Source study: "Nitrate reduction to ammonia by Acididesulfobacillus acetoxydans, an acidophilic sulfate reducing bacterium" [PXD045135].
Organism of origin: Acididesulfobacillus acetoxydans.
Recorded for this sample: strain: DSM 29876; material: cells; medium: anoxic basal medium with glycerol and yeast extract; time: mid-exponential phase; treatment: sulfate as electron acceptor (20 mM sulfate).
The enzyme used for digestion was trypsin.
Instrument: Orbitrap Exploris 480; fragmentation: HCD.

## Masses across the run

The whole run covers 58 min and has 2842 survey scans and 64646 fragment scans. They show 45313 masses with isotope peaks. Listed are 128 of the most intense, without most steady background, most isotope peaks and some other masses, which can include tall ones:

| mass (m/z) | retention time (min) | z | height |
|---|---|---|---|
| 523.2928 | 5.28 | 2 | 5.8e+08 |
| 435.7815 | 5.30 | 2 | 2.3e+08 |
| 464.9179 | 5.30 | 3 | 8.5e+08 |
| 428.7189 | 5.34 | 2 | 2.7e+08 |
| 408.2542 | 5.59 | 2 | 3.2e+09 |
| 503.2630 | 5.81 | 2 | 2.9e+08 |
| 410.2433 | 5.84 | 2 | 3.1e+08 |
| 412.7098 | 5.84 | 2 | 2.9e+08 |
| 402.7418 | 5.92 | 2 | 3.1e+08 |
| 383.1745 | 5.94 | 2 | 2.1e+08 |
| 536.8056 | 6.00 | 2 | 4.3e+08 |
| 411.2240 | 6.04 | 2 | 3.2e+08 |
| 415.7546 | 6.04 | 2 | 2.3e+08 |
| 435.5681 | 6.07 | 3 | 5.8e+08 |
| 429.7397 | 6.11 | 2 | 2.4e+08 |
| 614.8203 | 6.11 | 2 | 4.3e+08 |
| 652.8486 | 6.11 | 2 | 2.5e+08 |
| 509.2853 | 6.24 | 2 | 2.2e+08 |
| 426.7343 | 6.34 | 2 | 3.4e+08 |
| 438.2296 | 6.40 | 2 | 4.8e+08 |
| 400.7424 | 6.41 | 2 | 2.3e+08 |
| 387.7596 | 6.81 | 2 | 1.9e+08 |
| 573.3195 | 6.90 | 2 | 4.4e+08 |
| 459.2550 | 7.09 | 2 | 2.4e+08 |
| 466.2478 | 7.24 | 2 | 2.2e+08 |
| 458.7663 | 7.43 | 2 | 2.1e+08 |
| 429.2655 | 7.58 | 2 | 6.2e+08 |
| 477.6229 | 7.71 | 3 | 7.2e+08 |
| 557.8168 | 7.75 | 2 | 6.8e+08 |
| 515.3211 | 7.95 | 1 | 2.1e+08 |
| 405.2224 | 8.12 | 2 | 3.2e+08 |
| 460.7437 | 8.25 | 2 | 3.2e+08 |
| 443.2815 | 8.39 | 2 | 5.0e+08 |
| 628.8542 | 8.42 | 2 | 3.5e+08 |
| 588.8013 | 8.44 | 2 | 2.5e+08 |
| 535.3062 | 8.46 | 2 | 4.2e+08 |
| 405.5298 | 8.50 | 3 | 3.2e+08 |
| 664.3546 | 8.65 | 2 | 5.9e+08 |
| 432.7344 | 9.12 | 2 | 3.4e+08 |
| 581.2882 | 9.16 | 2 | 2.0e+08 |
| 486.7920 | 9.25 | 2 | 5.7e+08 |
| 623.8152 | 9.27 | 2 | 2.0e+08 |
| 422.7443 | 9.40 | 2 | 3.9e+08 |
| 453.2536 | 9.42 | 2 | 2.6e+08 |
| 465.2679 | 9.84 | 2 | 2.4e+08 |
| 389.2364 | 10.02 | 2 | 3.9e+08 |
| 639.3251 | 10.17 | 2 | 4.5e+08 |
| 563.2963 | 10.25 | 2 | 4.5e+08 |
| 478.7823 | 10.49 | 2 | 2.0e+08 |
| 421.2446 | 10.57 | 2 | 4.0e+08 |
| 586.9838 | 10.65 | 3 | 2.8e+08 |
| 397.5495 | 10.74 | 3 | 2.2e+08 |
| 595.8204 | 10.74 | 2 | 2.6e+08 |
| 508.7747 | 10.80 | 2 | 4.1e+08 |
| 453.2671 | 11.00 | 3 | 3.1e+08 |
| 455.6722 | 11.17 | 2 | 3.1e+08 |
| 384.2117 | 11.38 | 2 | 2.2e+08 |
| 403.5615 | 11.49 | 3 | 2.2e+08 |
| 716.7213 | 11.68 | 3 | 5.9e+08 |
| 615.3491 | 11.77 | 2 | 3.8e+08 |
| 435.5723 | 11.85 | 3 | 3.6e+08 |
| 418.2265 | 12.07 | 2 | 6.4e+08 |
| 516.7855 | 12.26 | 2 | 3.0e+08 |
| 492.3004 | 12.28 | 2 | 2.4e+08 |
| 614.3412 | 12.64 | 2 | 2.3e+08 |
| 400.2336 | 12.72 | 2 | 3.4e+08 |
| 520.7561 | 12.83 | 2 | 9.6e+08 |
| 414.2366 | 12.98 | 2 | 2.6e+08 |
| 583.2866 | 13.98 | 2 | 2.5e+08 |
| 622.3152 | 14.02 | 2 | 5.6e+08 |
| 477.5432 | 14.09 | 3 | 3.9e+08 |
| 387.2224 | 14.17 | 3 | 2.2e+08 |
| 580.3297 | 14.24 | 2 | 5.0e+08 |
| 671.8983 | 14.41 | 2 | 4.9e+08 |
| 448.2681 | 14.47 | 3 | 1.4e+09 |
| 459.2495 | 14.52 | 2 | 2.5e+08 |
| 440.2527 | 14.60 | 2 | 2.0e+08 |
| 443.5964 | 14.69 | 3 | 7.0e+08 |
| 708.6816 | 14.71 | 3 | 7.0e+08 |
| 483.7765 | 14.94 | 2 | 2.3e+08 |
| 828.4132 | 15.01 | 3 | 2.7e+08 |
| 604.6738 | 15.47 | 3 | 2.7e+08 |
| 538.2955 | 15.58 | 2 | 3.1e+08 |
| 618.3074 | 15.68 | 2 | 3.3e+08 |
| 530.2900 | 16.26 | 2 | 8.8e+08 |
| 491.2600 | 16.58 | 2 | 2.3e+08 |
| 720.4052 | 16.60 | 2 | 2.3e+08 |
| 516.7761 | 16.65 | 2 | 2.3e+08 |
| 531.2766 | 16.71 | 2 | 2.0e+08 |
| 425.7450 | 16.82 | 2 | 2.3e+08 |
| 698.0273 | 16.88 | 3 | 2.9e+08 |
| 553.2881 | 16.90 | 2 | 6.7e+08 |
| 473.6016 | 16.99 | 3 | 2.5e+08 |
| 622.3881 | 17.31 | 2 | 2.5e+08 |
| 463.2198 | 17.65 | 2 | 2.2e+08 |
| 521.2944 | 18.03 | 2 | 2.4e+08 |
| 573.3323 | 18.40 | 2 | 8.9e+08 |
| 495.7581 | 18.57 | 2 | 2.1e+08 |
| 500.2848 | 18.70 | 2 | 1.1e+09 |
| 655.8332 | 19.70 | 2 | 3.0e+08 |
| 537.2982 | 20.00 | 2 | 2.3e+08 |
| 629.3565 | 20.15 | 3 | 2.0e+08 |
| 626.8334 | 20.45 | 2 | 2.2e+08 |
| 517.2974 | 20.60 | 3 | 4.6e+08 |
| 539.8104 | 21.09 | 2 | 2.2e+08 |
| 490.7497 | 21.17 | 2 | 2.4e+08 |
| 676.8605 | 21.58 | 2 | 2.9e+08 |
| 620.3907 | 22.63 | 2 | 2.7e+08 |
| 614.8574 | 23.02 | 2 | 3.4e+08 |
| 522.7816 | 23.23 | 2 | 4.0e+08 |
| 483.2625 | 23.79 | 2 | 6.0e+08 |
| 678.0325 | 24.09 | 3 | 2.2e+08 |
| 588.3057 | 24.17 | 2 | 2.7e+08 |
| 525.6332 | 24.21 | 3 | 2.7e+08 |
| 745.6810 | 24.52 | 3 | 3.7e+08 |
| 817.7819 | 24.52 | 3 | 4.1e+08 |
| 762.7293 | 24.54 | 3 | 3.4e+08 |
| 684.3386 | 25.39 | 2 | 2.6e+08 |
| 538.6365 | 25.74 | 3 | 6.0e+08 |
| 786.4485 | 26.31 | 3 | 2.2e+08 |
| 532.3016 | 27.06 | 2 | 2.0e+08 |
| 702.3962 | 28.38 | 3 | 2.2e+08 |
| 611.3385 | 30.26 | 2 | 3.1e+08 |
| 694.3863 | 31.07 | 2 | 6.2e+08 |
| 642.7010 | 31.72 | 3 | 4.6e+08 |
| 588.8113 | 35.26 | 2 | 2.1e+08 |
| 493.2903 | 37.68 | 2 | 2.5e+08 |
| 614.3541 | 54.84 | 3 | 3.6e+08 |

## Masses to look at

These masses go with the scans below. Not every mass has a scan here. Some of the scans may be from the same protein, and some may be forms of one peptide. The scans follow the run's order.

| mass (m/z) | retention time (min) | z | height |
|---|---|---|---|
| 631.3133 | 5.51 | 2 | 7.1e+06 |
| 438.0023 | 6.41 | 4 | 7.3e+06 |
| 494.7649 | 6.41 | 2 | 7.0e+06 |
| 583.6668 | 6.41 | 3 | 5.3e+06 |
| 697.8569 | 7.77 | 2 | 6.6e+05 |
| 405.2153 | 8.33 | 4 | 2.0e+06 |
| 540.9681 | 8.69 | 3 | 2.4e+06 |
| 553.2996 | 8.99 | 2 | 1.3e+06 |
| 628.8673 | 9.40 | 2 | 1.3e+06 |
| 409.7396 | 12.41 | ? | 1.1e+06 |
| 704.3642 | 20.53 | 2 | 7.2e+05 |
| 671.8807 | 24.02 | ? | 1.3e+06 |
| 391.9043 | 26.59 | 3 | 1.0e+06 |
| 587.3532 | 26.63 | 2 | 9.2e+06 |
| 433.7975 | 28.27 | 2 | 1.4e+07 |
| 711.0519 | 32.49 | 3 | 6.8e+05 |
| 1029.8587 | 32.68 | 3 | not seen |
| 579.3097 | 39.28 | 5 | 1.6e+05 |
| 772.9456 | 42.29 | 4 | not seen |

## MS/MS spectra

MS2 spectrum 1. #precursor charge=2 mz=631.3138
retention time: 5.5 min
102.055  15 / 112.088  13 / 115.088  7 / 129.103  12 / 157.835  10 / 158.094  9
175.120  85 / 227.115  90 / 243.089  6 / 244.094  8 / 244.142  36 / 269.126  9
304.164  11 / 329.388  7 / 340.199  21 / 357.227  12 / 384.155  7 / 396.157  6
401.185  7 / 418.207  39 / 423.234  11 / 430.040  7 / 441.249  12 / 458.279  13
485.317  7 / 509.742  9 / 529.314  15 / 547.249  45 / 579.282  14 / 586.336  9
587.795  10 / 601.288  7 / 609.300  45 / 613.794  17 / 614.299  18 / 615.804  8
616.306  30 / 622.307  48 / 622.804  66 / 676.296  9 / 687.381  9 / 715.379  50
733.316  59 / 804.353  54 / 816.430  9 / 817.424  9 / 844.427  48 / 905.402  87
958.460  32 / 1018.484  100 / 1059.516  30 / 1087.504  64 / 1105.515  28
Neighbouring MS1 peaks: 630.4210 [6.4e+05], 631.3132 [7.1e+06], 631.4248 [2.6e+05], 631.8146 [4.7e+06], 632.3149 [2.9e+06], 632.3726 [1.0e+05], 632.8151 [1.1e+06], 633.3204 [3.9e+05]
Marked peaks: y1+ 175.120, y2+ 304.164, y3+ 418.207, y4+ 547.249, y5+ 676.296, y6+ 733.316, y7+ 804.353, y8+ 905.402, y9+ 1018.484, y9++ 509.742, y10++ 587.795, b2+ 244.142, b3+ 357.227, b4+ 458.279, b5+ 529.314, b6+ 586.336, b7+ 715.379, b8+ 844.427, b9+ 958.460, b10+ 1087.504, y1-NH3+ 158.094, y3-NH3+ 401.185, y10-NH3++ 579.282, b2-NH3+ 227.115, b3-NH3+ 340.199, b4-NH3+ 441.249, a7+ 687.381, a8+ 816.430, a10+ 1059.516, precursor-H2O++ 622.307, precursor-NH3++ 622.804, internal EN 244.094, imm. E 102.055, imm. R-NH3 112.088
Best match: SRLTAGEENER
Confidence in the match: 99%

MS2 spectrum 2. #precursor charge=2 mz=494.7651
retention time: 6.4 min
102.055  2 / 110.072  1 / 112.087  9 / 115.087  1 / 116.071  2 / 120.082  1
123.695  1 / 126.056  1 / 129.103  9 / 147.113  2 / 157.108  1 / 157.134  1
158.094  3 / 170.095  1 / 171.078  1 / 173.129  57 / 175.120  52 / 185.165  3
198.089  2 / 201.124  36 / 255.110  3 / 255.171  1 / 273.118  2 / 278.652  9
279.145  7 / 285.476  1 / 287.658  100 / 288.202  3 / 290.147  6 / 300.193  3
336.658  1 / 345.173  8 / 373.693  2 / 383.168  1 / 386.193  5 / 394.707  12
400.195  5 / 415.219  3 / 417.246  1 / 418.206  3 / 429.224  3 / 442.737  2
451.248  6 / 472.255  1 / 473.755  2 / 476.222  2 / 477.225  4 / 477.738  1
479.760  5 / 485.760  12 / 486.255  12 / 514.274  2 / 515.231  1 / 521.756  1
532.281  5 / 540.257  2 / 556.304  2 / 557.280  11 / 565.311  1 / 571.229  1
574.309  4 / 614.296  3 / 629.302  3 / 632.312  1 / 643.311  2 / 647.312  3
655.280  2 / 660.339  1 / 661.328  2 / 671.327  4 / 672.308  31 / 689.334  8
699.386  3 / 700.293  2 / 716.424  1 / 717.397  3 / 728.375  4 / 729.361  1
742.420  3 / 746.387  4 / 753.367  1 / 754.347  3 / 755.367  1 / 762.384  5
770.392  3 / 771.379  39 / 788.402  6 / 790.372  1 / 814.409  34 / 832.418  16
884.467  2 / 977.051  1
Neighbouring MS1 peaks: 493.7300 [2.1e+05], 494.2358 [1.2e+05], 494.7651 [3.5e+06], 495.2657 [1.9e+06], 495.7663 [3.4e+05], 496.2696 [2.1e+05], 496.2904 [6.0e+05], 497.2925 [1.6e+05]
Marked peaks: y1+ 175.120, y2+ 290.147, y4+ 574.309, y4++ 287.658, y5+ 689.334, y5++ 345.173, y6+ 788.402, y6++ 394.707, y7++ 451.248, b2+ 201.124, b3+ 300.193, b4+ 415.219, b6+ 699.386, b7+ 814.409, y1-H2O+ 157.108, y1-NH3+ 158.094, y2-NH3+ 273.118, y3-NH3+ 429.224, y4-NH3+ 557.280, y4-H2O++ 278.652, y4-NH3++ 279.145, y5-H2O+ 671.327, y5-NH3+ 672.308, y5-NH3++ 336.658, y6-H2O+ 770.392, y6-NH3+ 771.379, y6-NH3++ 386.193, y7-NH3+ 884.467, y7-NH3++ 442.737, a2+ 173.129, precursor-H2O++ 485.760, precursor-NH3++ 486.255, internal DQR 400.195, imm. R-NH3 112.087
Best match: SLVDQRDR
Confidence in the match: 99%

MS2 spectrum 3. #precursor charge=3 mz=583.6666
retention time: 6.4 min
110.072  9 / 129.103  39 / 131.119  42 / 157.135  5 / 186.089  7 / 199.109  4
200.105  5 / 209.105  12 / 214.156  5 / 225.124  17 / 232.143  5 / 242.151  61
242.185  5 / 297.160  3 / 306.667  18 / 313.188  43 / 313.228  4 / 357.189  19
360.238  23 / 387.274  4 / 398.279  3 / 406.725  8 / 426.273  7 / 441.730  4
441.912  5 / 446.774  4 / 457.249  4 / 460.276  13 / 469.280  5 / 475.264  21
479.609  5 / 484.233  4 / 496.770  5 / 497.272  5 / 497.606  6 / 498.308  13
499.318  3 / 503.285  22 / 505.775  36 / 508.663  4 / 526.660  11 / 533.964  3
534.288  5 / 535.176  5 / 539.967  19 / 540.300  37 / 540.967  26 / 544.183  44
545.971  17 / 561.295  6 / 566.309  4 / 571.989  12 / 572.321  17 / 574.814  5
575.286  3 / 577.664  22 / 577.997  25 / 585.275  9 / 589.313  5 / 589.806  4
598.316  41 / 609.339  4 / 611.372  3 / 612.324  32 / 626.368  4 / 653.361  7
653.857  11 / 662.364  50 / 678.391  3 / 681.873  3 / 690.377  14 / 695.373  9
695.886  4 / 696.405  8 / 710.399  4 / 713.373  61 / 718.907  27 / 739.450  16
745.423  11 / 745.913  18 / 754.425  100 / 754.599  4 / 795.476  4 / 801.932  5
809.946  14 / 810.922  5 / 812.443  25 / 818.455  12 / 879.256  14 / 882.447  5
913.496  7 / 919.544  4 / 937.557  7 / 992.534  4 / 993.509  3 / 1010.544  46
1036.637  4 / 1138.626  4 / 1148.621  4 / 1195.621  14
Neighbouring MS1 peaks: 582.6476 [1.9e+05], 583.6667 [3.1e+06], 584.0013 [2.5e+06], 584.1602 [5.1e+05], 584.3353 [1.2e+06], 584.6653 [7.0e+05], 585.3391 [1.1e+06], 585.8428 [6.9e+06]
Marked peaks: y3+ 360.238, y4+ 475.264, y5+ 612.324, y5++ 306.667, y6+ 713.373, y6++ 357.189, y7+ 812.443, y7++ 406.725, y8+ 913.496, y8++ 457.249, y9+ 1010.544, y9++ 505.775, y11+ 1195.621, y11++ 598.316, y12++ 662.364, y13++ 718.907, y13+++ 479.609, y14++ 754.425, y14+++ 503.285, y15++ 818.455, y15+++ 545.971, b2+ 242.151, b3+ 313.188, b4+ 426.273, b7+ 739.450, b9+ 937.557, b9++ 469.280, y1-H2O+ 129.103, y9-H2O+ 992.534, y9-NH3+ 993.509, y9-H2O++ 496.770, y10-NH3++ 561.295, y11-H2O++ 589.313, y11-NH3++ 589.806, y12-H2O++ 653.361, y12-NH3++ 653.857, y13-NH3++ 710.399, y14-H2O++ 745.423, y14-NH3++ 745.913, y15-NH3++ 809.946, b2-NH3+ 225.124, b9-H2O+ 919.544, b9-H2O++ 460.276, a2+ 214.156, a4+ 398.279, precursor-H2O+++ 577.664, precursor-NH3+++ 577.997, internal GQ 186.089, internal PT 199.109, internal QA 200.105, imm. H 110.072, y9-H2O++ iso1 497.272
Best match: LQALKGQPTVTHDGRK
Confidence in the match: 99%

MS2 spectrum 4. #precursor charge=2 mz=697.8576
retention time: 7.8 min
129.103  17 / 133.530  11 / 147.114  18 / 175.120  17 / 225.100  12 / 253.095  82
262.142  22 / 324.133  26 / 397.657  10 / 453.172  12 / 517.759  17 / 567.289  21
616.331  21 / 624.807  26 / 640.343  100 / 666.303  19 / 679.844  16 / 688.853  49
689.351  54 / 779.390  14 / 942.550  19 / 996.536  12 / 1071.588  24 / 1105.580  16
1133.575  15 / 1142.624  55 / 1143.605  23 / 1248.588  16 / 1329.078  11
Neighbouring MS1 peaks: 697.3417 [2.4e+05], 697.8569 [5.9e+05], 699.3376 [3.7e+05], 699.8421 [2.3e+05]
Marked peaks: y1+ 147.114, y2+ 262.142, y6+ 616.331, y9+ 942.550, y10+ 1071.588, y11+ 1142.624, y12++ 640.343, b2+ 253.095, b3+ 324.133, b4+ 453.172, b6+ 666.303, b7+ 779.390, b10++ 517.759, b11+ 1133.575, b11++ 567.289, b12+ 1248.588, b12++ 624.807, y1-H2O+ 129.103, a2+ 225.100, a11+ 1105.580, precursor-H2O++ 688.853, precursor-NH3++ 689.351
Best match: DHAEGRLPGTVDK
Confidence in the match: 99%

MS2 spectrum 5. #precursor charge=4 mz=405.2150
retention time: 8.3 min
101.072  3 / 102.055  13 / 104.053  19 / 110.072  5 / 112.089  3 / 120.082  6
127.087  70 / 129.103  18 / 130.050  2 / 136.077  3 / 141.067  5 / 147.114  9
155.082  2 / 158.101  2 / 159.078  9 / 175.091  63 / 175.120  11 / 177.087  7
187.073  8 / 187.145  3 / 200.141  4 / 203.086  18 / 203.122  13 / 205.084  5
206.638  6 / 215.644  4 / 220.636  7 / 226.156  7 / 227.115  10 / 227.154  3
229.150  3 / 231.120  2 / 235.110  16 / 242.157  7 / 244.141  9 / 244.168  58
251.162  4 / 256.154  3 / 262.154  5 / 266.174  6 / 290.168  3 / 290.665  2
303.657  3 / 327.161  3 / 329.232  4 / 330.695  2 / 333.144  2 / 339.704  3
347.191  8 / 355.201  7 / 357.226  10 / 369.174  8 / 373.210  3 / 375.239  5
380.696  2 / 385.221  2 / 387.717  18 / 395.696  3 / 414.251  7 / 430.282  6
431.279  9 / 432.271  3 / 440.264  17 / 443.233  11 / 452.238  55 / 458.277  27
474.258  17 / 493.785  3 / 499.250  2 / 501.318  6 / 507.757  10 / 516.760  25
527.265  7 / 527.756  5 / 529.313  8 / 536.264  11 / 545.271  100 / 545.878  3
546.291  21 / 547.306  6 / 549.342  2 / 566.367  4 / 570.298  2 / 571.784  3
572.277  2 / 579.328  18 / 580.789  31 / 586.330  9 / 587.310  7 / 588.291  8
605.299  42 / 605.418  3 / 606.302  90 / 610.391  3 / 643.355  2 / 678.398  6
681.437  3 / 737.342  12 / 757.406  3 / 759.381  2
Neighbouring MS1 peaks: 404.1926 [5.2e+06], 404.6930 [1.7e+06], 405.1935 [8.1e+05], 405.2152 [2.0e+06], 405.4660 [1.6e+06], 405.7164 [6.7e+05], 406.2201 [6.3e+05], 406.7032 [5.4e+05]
Against scan 1, this peptide measures about 356.22 Da heavier. Shared peaks include that scan's b2+, b3+, b4+, b5+, b6+ and y1+.
Marked peaks: y1+ 175.120, y2+ 262.154, y3+ 375.239, y4++ 266.174, y5++ 330.695, y6++ 387.717, y7++ 452.238, y8++ 516.760, y9++ 545.271, y10++ 580.789, b2+ 244.141, b3+ 357.226, b4+ 458.277, b5+ 529.313, b6+ 586.330, y5-NH3+ 643.355, y6-NH3+ 757.406, y7-H2O++ 443.233, y8-H2O++ 507.757, y9-H2O++ 536.264, y10-H2O++ 571.784, y10-NH3++ 572.277, b2-NH3+ 227.115, b4-H2O+ 440.264, b4-H2O++ 220.636, b5-H2O++ 256.154, a3+ 329.232, a4+ 430.282, a5+ 501.318, imm. E 102.055, imm. R-NH3 112.089
Best match: SRLTAGEENERLSR
Confidence in the match: 99%

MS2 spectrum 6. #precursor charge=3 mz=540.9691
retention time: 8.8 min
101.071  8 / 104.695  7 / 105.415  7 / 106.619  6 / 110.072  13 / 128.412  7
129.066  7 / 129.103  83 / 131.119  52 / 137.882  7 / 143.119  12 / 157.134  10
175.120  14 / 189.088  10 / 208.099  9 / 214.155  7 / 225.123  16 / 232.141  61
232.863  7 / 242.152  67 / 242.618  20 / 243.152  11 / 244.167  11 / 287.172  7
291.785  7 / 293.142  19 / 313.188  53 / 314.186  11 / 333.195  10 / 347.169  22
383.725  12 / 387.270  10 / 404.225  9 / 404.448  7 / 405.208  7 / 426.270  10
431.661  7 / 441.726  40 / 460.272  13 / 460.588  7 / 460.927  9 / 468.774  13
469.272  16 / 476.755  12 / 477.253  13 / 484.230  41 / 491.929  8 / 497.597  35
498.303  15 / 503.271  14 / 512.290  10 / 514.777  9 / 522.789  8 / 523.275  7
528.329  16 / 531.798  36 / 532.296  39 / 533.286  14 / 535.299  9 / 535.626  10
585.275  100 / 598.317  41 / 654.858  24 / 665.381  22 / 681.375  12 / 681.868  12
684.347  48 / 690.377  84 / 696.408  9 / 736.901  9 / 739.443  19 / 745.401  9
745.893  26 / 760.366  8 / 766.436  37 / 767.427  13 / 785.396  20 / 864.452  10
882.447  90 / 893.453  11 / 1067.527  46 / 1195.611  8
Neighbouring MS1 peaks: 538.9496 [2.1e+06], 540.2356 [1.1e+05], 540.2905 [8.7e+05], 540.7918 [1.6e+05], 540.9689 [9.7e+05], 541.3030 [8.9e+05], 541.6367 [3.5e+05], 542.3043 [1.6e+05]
Relative to scan 3, the neutral mass is about 128.09 Da lighter. Shared peaks include scan 3's b2+, b3+, b4+ and b7+. Shifted by that mass, divided by the ion's charge: scan 3's y3+ to 232.141 (y2+ here), y4+ to 347.169 (y3+ here), y5+ to 484.230 (y4+ here), y5++ to 242.618 (y4++ here), y6+ to 585.275 (y5+ here).
Marked peaks: y1+ 175.120, y2+ 232.141, y3+ 347.169, y4+ 484.230, y4++ 242.618, y5+ 585.275, y5++ 293.142, y6+ 684.347, y7+ 785.396, y8+ 882.447, y8++ 441.726, y10+ 1067.527, y11+ 1195.611, y11++ 598.317, y12++ 654.858, y13++ 690.377, y13+++ 460.588, y14+++ 503.271, b2+ 242.152, b3+ 313.188, b4+ 426.270, b7+ 739.443, y13-H2O++ 681.375, y13-NH3++ 681.868, y14-H2O++ 745.401, y14-NH3++ 745.893, b2-NH3+ 225.123, b9-H2O++ 460.272, a2+ 214.155, precursor-NH3+++ 535.299, internal KGQ 314.186, imm. Q 101.071, imm. H 110.072, y13+++ iso1 460.927
Best match: LQALKGQPTVTHDGR
Confidence in the match: 99%

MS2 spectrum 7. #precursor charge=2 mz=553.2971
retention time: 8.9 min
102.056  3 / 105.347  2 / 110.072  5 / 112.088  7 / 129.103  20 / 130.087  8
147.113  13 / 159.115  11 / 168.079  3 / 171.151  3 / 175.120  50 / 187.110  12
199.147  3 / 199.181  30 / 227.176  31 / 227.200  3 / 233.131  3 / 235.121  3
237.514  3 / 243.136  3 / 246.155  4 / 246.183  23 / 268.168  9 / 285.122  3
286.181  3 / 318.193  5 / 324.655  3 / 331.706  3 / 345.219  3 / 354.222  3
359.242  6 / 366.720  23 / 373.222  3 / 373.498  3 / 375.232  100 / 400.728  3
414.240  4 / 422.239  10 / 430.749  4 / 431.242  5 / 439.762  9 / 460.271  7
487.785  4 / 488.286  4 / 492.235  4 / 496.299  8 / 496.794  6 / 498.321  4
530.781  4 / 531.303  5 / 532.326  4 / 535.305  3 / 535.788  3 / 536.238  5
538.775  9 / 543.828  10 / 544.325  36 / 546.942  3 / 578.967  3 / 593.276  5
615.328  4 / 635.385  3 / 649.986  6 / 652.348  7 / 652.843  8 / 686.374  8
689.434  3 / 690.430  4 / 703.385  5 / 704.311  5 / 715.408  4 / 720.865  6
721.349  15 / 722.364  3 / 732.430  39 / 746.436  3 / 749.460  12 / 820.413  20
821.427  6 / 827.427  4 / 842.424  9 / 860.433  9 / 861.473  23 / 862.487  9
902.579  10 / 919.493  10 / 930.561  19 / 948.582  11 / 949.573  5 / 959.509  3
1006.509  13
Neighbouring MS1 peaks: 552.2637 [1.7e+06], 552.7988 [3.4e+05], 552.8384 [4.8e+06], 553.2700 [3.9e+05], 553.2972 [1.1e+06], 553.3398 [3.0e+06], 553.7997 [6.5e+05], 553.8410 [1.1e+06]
Marked peaks: y1+ 147.113, y4+ 492.235, y5+ 593.276, y6+ 721.349, y7+ 820.413, y8+ 919.493, y9+ 1006.509, b2+ 187.110, b3+ 286.181, y1-H2O+ 129.103, y1-NH3+ 130.087, y6-NH3+ 704.311, b3-H2O+ 268.168, b8-NH3+ 827.427, a2+ 159.115, imm. E 102.056
Best match: VSVVQTETDK
Confidence in the match: 90%

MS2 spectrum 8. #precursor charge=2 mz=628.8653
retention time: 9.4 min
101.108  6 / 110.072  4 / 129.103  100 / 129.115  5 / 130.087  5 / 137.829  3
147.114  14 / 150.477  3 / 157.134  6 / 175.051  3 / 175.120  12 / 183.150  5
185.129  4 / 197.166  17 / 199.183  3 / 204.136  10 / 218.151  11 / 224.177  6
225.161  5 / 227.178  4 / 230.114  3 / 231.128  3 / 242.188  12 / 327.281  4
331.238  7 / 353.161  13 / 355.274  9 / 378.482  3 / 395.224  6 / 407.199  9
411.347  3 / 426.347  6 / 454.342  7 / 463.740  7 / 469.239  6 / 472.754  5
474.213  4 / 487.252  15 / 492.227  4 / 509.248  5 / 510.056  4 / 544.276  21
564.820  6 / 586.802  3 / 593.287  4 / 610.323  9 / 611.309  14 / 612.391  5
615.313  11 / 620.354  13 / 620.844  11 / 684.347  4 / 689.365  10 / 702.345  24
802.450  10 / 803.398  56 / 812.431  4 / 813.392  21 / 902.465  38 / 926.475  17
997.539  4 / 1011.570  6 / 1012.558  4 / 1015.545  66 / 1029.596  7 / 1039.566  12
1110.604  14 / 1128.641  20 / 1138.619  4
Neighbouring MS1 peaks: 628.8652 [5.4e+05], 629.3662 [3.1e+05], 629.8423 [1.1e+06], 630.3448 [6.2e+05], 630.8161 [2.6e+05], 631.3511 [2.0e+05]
Marked peaks: y1+ 147.114, y2+ 204.136, y5+ 487.252, y6+ 544.276, y7+ 615.313, y8+ 702.345, y9+ 803.398, y10+ 902.465, y11+ 1015.545, y12+ 1128.641, y12++ 564.820, b2+ 242.188, b3+ 355.274, b4+ 454.342, y1-H2O+ 129.103, y1-NH3+ 130.087, y5-H2O+ 469.239, y11-H2O+ 997.539, b2-H2O+ 224.177, b2-NH3+ 225.161, a1+ 101.108, a3+ 327.281, a4+ 426.347, precursor-NH3++ 620.354, internal IL-CO 199.183, internal IL 227.178
Best match: KILVTSAGPGEGK
Confidence in the match: 99%
Looks chimeric with: ARQEAQEIIAK, 2+, precursor 628.86. Ions: y2+ 218.151, y3+ 331.238, b6+ 684.347, b7+ 813.392, b8+ 926.475, b9+ 1039.566, b10+ 1110.604

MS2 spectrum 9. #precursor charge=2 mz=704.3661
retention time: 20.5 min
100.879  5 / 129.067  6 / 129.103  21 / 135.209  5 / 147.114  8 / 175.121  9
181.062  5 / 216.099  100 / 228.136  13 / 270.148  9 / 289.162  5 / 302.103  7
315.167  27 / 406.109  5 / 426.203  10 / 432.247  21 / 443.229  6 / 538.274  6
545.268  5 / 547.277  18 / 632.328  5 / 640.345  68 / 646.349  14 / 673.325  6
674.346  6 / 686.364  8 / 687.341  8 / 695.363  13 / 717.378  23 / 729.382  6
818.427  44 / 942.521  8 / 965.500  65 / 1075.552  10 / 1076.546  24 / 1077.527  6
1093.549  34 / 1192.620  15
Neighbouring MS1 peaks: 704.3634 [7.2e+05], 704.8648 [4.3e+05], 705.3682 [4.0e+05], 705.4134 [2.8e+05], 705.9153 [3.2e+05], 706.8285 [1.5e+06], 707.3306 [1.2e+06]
Marked peaks: y1+ 147.114, y4+ 432.247, y5+ 547.277, y6+ 646.349, y7+ 717.378, y8+ 818.427, y9+ 965.500, y10+ 1093.549, y11+ 1192.620, b2+ 216.099, b3+ 315.167, b4+ 443.229, y1-H2O+ 129.103, y10-H2O+ 1075.552, y10-NH3+ 1076.546, y10-H2O++ 538.274, b4-NH3+ 426.203, b6-H2O+ 673.325, precursor-H2O++ 695.363, internal VQ 228.136
Best match: TNVQFTAVDGEVK
Confidence in the match: 99%

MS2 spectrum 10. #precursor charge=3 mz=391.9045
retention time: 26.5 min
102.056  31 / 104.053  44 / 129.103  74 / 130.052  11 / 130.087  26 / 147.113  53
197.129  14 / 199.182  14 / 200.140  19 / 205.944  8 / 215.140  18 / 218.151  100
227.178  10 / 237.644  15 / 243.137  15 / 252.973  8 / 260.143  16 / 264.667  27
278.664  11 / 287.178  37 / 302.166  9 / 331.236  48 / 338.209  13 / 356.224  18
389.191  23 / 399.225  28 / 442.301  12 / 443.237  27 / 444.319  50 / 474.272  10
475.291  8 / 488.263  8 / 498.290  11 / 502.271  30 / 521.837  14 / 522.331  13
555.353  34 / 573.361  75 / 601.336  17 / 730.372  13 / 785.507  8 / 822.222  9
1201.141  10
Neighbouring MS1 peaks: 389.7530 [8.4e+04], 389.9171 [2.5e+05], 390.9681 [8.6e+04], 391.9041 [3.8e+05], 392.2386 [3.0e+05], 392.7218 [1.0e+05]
Marked peaks: y1+ 147.113, y2+ 218.151, y3+ 331.236, y4+ 444.319, y5+ 573.361, y7+ 785.507, y9++ 521.837, b2+ 260.143, b3+ 389.191, b4+ 502.271, b5+ 601.336, b6+ 730.372, y1-H2O+ 129.103, y1-NH3+ 130.087, y2-H2O+ 200.140, y5-H2O+ 555.353, a4+ 474.272, internal LL-CO 199.182, internal EL-CO 215.140, internal LL 227.178, internal EL 243.137, imm. E 102.056, imm. M 104.053
Best match: MKELVELLAK
Confidence in the match: 99%

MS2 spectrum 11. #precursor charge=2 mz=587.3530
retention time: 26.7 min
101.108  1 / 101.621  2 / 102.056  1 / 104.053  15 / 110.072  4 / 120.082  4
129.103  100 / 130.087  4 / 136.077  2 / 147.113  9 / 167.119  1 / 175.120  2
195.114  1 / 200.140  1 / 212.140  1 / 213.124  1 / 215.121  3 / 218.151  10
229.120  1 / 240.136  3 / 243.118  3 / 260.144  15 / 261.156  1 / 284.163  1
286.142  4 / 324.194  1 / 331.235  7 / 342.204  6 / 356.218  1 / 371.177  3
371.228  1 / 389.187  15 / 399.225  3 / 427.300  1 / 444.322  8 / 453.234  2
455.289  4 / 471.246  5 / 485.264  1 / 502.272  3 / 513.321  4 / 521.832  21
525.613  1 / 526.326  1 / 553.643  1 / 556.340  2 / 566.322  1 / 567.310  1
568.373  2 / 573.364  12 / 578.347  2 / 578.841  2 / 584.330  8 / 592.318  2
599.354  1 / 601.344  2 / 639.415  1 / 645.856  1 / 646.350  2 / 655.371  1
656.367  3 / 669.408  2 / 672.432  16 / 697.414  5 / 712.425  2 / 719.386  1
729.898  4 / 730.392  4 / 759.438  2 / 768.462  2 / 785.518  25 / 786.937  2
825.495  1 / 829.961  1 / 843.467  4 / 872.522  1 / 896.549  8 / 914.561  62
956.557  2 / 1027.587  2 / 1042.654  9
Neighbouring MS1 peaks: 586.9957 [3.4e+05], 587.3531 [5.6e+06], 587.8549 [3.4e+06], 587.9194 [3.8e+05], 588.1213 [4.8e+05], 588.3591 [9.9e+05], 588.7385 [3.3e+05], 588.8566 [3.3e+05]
Same neutral mass as scan 10, at another charge and at about the same time. Shared peaks include that scan's b5+, y1+, y2+, y3+, y4+, y5+, y7+ and y9++.
Marked peaks: y1+ 147.113, y2+ 218.151, y3+ 331.235, y4+ 444.322, y5+ 573.364, y6+ 672.432, y7+ 785.518, y8+ 914.561, y9+ 1042.654, y9++ 521.832, b2+ 260.144, b3+ 389.187, b4+ 502.272, b5+ 601.344, b7+ 843.467, b8+ 956.557, b9+ 1027.587, y1-H2O+ 129.103, y1-NH3+ 130.087, y2-H2O+ 200.140, y5-NH3+ 556.340, y8-H2O+ 896.549, y9-NH3++ 513.321, b2-NH3+ 243.118, b3-H2O+ 371.177, precursor-H2O++ 578.347, precursor-NH3++ 578.841, internal VE 229.120, internal ELV-H2O 324.194, internal ELV 342.204, internal ELL 356.218, internal KEL 371.228, internal LVEL 455.289, internal ELVE 471.246, imm. K 101.108, imm. E 102.056, imm. M 104.053
Best match: MKELVELLAK
Confidence in the match: 99%

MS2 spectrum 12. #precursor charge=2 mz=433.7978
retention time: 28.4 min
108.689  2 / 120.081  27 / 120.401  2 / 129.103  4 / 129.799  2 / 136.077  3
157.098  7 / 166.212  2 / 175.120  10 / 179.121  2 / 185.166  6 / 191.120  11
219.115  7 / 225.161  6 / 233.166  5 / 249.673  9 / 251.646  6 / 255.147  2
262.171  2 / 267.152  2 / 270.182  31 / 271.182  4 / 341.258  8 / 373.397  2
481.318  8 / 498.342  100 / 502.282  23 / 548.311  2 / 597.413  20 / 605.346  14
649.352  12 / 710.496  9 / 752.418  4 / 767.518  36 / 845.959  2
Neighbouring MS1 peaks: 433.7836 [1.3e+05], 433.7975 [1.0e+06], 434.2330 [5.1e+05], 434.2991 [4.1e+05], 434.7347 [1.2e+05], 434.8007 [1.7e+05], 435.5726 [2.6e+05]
Marked peaks: y1+ 175.120, y4+ 498.342, y4++ 249.673, y5+ 597.413, y6+ 710.496, y7+ 767.518, b2+ 157.098, b3+ 270.182, y4-NH3+ 481.318, a2+ 129.103
Best match: VGLVPILR
Confidence in the match: 99%

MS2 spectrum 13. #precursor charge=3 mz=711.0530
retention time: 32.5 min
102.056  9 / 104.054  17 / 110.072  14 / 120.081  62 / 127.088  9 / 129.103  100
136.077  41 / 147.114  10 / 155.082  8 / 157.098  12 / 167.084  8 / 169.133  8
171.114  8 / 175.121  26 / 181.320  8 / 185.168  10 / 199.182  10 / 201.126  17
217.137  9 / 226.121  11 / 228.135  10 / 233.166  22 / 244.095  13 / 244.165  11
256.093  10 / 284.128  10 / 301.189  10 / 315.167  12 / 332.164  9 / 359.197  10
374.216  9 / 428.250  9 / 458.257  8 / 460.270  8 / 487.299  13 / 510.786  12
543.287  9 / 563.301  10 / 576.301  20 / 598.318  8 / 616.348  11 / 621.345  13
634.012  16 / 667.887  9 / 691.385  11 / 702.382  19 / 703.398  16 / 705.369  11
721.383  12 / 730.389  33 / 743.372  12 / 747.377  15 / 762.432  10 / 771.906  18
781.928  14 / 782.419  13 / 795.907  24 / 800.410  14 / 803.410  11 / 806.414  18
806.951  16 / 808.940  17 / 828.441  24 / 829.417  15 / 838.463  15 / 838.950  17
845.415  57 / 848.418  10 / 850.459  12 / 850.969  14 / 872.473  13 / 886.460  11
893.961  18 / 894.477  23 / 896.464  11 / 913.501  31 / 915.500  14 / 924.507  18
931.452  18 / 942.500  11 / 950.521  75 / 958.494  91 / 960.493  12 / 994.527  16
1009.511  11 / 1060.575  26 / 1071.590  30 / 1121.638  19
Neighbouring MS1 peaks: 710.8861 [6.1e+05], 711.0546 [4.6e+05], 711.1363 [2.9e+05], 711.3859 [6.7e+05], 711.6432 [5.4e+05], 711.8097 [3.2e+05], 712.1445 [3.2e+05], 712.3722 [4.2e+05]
Marked peaks: y1+ 175.121, y3+ 374.216, y4+ 487.299, y5+ 616.348, y6+ 730.389, y7+ 845.415, y8+ 958.494, y9+ 1071.590, b8+ 800.410, b9+ 913.501, b10+ 1060.575, y13-H2O++ 721.383, b8-H2O+ 782.419, b9-NH3+ 896.464, a2+ 185.168, precursor-NH3+++ 705.369, imm. E 102.056, imm. F 120.081
Best match: LVKEDSAGLFIIDNELAQR
Confidence in the match: 99%

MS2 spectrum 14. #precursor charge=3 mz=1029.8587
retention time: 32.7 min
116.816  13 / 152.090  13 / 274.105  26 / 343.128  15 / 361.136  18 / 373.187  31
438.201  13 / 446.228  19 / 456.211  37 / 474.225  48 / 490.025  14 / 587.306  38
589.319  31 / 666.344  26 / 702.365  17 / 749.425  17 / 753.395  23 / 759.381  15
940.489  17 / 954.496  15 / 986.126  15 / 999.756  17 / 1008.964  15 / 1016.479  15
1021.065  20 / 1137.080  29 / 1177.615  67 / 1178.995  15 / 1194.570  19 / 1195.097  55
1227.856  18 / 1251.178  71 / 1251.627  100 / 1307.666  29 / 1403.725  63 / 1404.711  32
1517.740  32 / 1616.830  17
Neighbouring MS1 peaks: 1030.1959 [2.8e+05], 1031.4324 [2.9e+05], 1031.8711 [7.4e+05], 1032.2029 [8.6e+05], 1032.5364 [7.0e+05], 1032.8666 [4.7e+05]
Marked peaks: y6+ 753.395, y10+ 1177.615, y10++ 589.319, y12+ 1403.725, y12++ 702.365, y13+ 1517.740, y13++ 759.381, y14+ 1616.830, y21++ 1137.080, y22++ 1194.570, y24++ 1307.666, b3+ 274.105, b4+ 361.136, b5+ 474.225, b6+ 587.306, b4-H2O+ 343.128, b5-H2O+ 456.211, a5+ 446.228, internal NPEP 438.201
Best match: TGDSLILDGNSGEVIVNPEPDVLGTYREK
Confidence in the match: 90%

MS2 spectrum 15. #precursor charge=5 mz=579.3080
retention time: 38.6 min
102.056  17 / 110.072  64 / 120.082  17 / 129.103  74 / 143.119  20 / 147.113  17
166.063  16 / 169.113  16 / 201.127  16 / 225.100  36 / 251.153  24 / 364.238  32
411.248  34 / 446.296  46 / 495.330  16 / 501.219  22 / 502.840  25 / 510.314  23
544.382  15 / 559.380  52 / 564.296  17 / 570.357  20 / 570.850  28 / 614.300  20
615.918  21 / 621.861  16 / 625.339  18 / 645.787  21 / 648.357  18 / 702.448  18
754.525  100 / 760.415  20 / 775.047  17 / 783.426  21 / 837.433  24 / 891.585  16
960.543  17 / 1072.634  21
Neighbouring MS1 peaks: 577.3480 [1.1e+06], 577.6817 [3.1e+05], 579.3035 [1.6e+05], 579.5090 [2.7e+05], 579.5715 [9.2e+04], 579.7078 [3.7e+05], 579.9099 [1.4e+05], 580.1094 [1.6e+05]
Marked peaks: nothing assigned
Best match: no confident match

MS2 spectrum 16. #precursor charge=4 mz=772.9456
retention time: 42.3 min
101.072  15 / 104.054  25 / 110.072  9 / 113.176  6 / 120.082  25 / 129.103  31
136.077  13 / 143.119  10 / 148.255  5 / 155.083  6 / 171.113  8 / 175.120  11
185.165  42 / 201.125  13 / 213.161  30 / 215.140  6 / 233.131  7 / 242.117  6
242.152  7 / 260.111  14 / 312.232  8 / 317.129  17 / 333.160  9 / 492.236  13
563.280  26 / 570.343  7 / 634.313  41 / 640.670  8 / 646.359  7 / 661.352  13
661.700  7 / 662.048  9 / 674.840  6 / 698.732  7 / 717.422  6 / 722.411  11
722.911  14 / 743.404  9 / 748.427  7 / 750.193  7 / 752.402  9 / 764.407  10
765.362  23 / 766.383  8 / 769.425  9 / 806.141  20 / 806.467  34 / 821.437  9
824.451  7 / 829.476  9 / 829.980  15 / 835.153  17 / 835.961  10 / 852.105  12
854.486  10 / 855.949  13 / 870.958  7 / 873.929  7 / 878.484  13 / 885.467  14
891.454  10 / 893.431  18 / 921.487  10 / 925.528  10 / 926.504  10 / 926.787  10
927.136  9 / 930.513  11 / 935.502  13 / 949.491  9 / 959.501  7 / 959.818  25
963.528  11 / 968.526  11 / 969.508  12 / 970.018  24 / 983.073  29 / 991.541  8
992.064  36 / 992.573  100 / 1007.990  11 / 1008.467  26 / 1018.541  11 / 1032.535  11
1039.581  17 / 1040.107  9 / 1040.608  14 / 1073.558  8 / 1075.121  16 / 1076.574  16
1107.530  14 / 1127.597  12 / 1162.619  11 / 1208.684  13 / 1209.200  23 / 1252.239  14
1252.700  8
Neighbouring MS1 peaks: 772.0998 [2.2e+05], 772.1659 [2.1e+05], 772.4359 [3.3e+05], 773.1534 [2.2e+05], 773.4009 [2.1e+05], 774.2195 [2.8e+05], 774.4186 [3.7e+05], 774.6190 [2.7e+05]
Marked peaks: y1+ 175.120, y9+ 1040.608, y10++ 570.343, y13++ 748.427, y18++ 983.073, y20++ 1075.121, y23++ 1208.684, y23+++ 806.141, y24++ 1252.239, y24+++ 835.153, b2+ 260.111, b3+ 317.129, y8-H2O+ 925.528, y8-NH3+ 926.504, imm. Q 101.072, imm. M 104.054
Best match: MQGIGVSPGIAIGEALVLKDVPSVLPERSR
Confidence in the match: 65%
Competing matches: something else, 35%
Looks chimeric with: IVVAYDKTGKPITTHDLEVDGAMAAWMR, 4+, precursor 772.90. Ions: b2+ 213.161, b3+ 312.232, y4+ 563.280, y5+ 634.313, y6+ 765.362

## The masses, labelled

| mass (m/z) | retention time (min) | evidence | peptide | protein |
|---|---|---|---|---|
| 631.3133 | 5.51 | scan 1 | SRLTAGEENER | Phosphoenolpyruvate-protein phosphotransferase (A0A8S0X198) |
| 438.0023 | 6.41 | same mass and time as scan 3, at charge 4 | LQALKGQPTVTHDGRK | Phosphoenolpyruvate-protein phosphotransferase (A0A8S0X198) |
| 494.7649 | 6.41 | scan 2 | SLVDQRDR | khpA |
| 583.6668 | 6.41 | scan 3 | LQALKGQPTVTHDGRK | Phosphoenolpyruvate-protein phosphotransferase (A0A8S0X198) |
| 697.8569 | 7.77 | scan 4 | DHAEGRLPGTVDK | non-specific protein-tyrosine kinase (A0A8S0X7B2) |
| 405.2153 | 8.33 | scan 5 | SRLTAGEENERLSR | Phosphoenolpyruvate-protein phosphotransferase (A0A8S0X198) |
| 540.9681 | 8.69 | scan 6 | LQALKGQPTVTHDGR | Phosphoenolpyruvate-protein phosphotransferase (A0A8S0X198) |
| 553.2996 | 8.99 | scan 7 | VSVVQTETDK | khpA |
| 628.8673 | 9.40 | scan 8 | KILVTSAGPGEGK | non-specific protein-tyrosine kinase (A0A8S0X7B2) |
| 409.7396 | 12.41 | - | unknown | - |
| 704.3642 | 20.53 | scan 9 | TNVQFTAVDGEVK | non-specific protein-tyrosine kinase (A0A8S0X7B2) |
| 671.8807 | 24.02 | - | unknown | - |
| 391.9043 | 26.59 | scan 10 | MKELVELLAK | khpA |
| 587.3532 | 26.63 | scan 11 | MKELVELLAK | khpA |
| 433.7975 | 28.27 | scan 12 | VGLVPILR | upp |
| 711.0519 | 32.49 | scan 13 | LVKEDSAGLFIIDNELAQR | Ferritin (A0A8S0W638) |
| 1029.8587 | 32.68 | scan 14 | TGDSLILDGNSGEVIVNPEPDVLGTYREK | Phosphoenolpyruvate-protein phosphotransferase (A0A8S0X198) |
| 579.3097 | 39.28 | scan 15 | unknown | - |
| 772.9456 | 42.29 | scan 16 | MQGIGVSPGIAIGEALVLKDVPSVLPERSR (uncertain) | Phosphoenolpyruvate-protein phosphotransferase (A0A8S0X198), if the peptide is right |

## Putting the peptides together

- Scans 1, 3, 5, 6 and 14: 5 peptides of Phosphoenolpyruvate-protein phosphotransferase (DEACI_3834, A0A8S0X198). These scans cover residues 29-42, 209-237 and 248-263 of its 563 residues. Scan 16 may belong here too.
- Scans 2, 7, 10 and 11: 3 peptides of RNA-binding protein KhpA (khpA, A0A8S0WQL9). These scans cover residues 1-28 of its 76 residues.
- Scans 4, 8 and 9: 3 peptides of non-specific protein-tyrosine kinase (DEACI_2068, A0A8S0X7B2). These scans cover residues 25-50 and 230-242 of its 247 residues.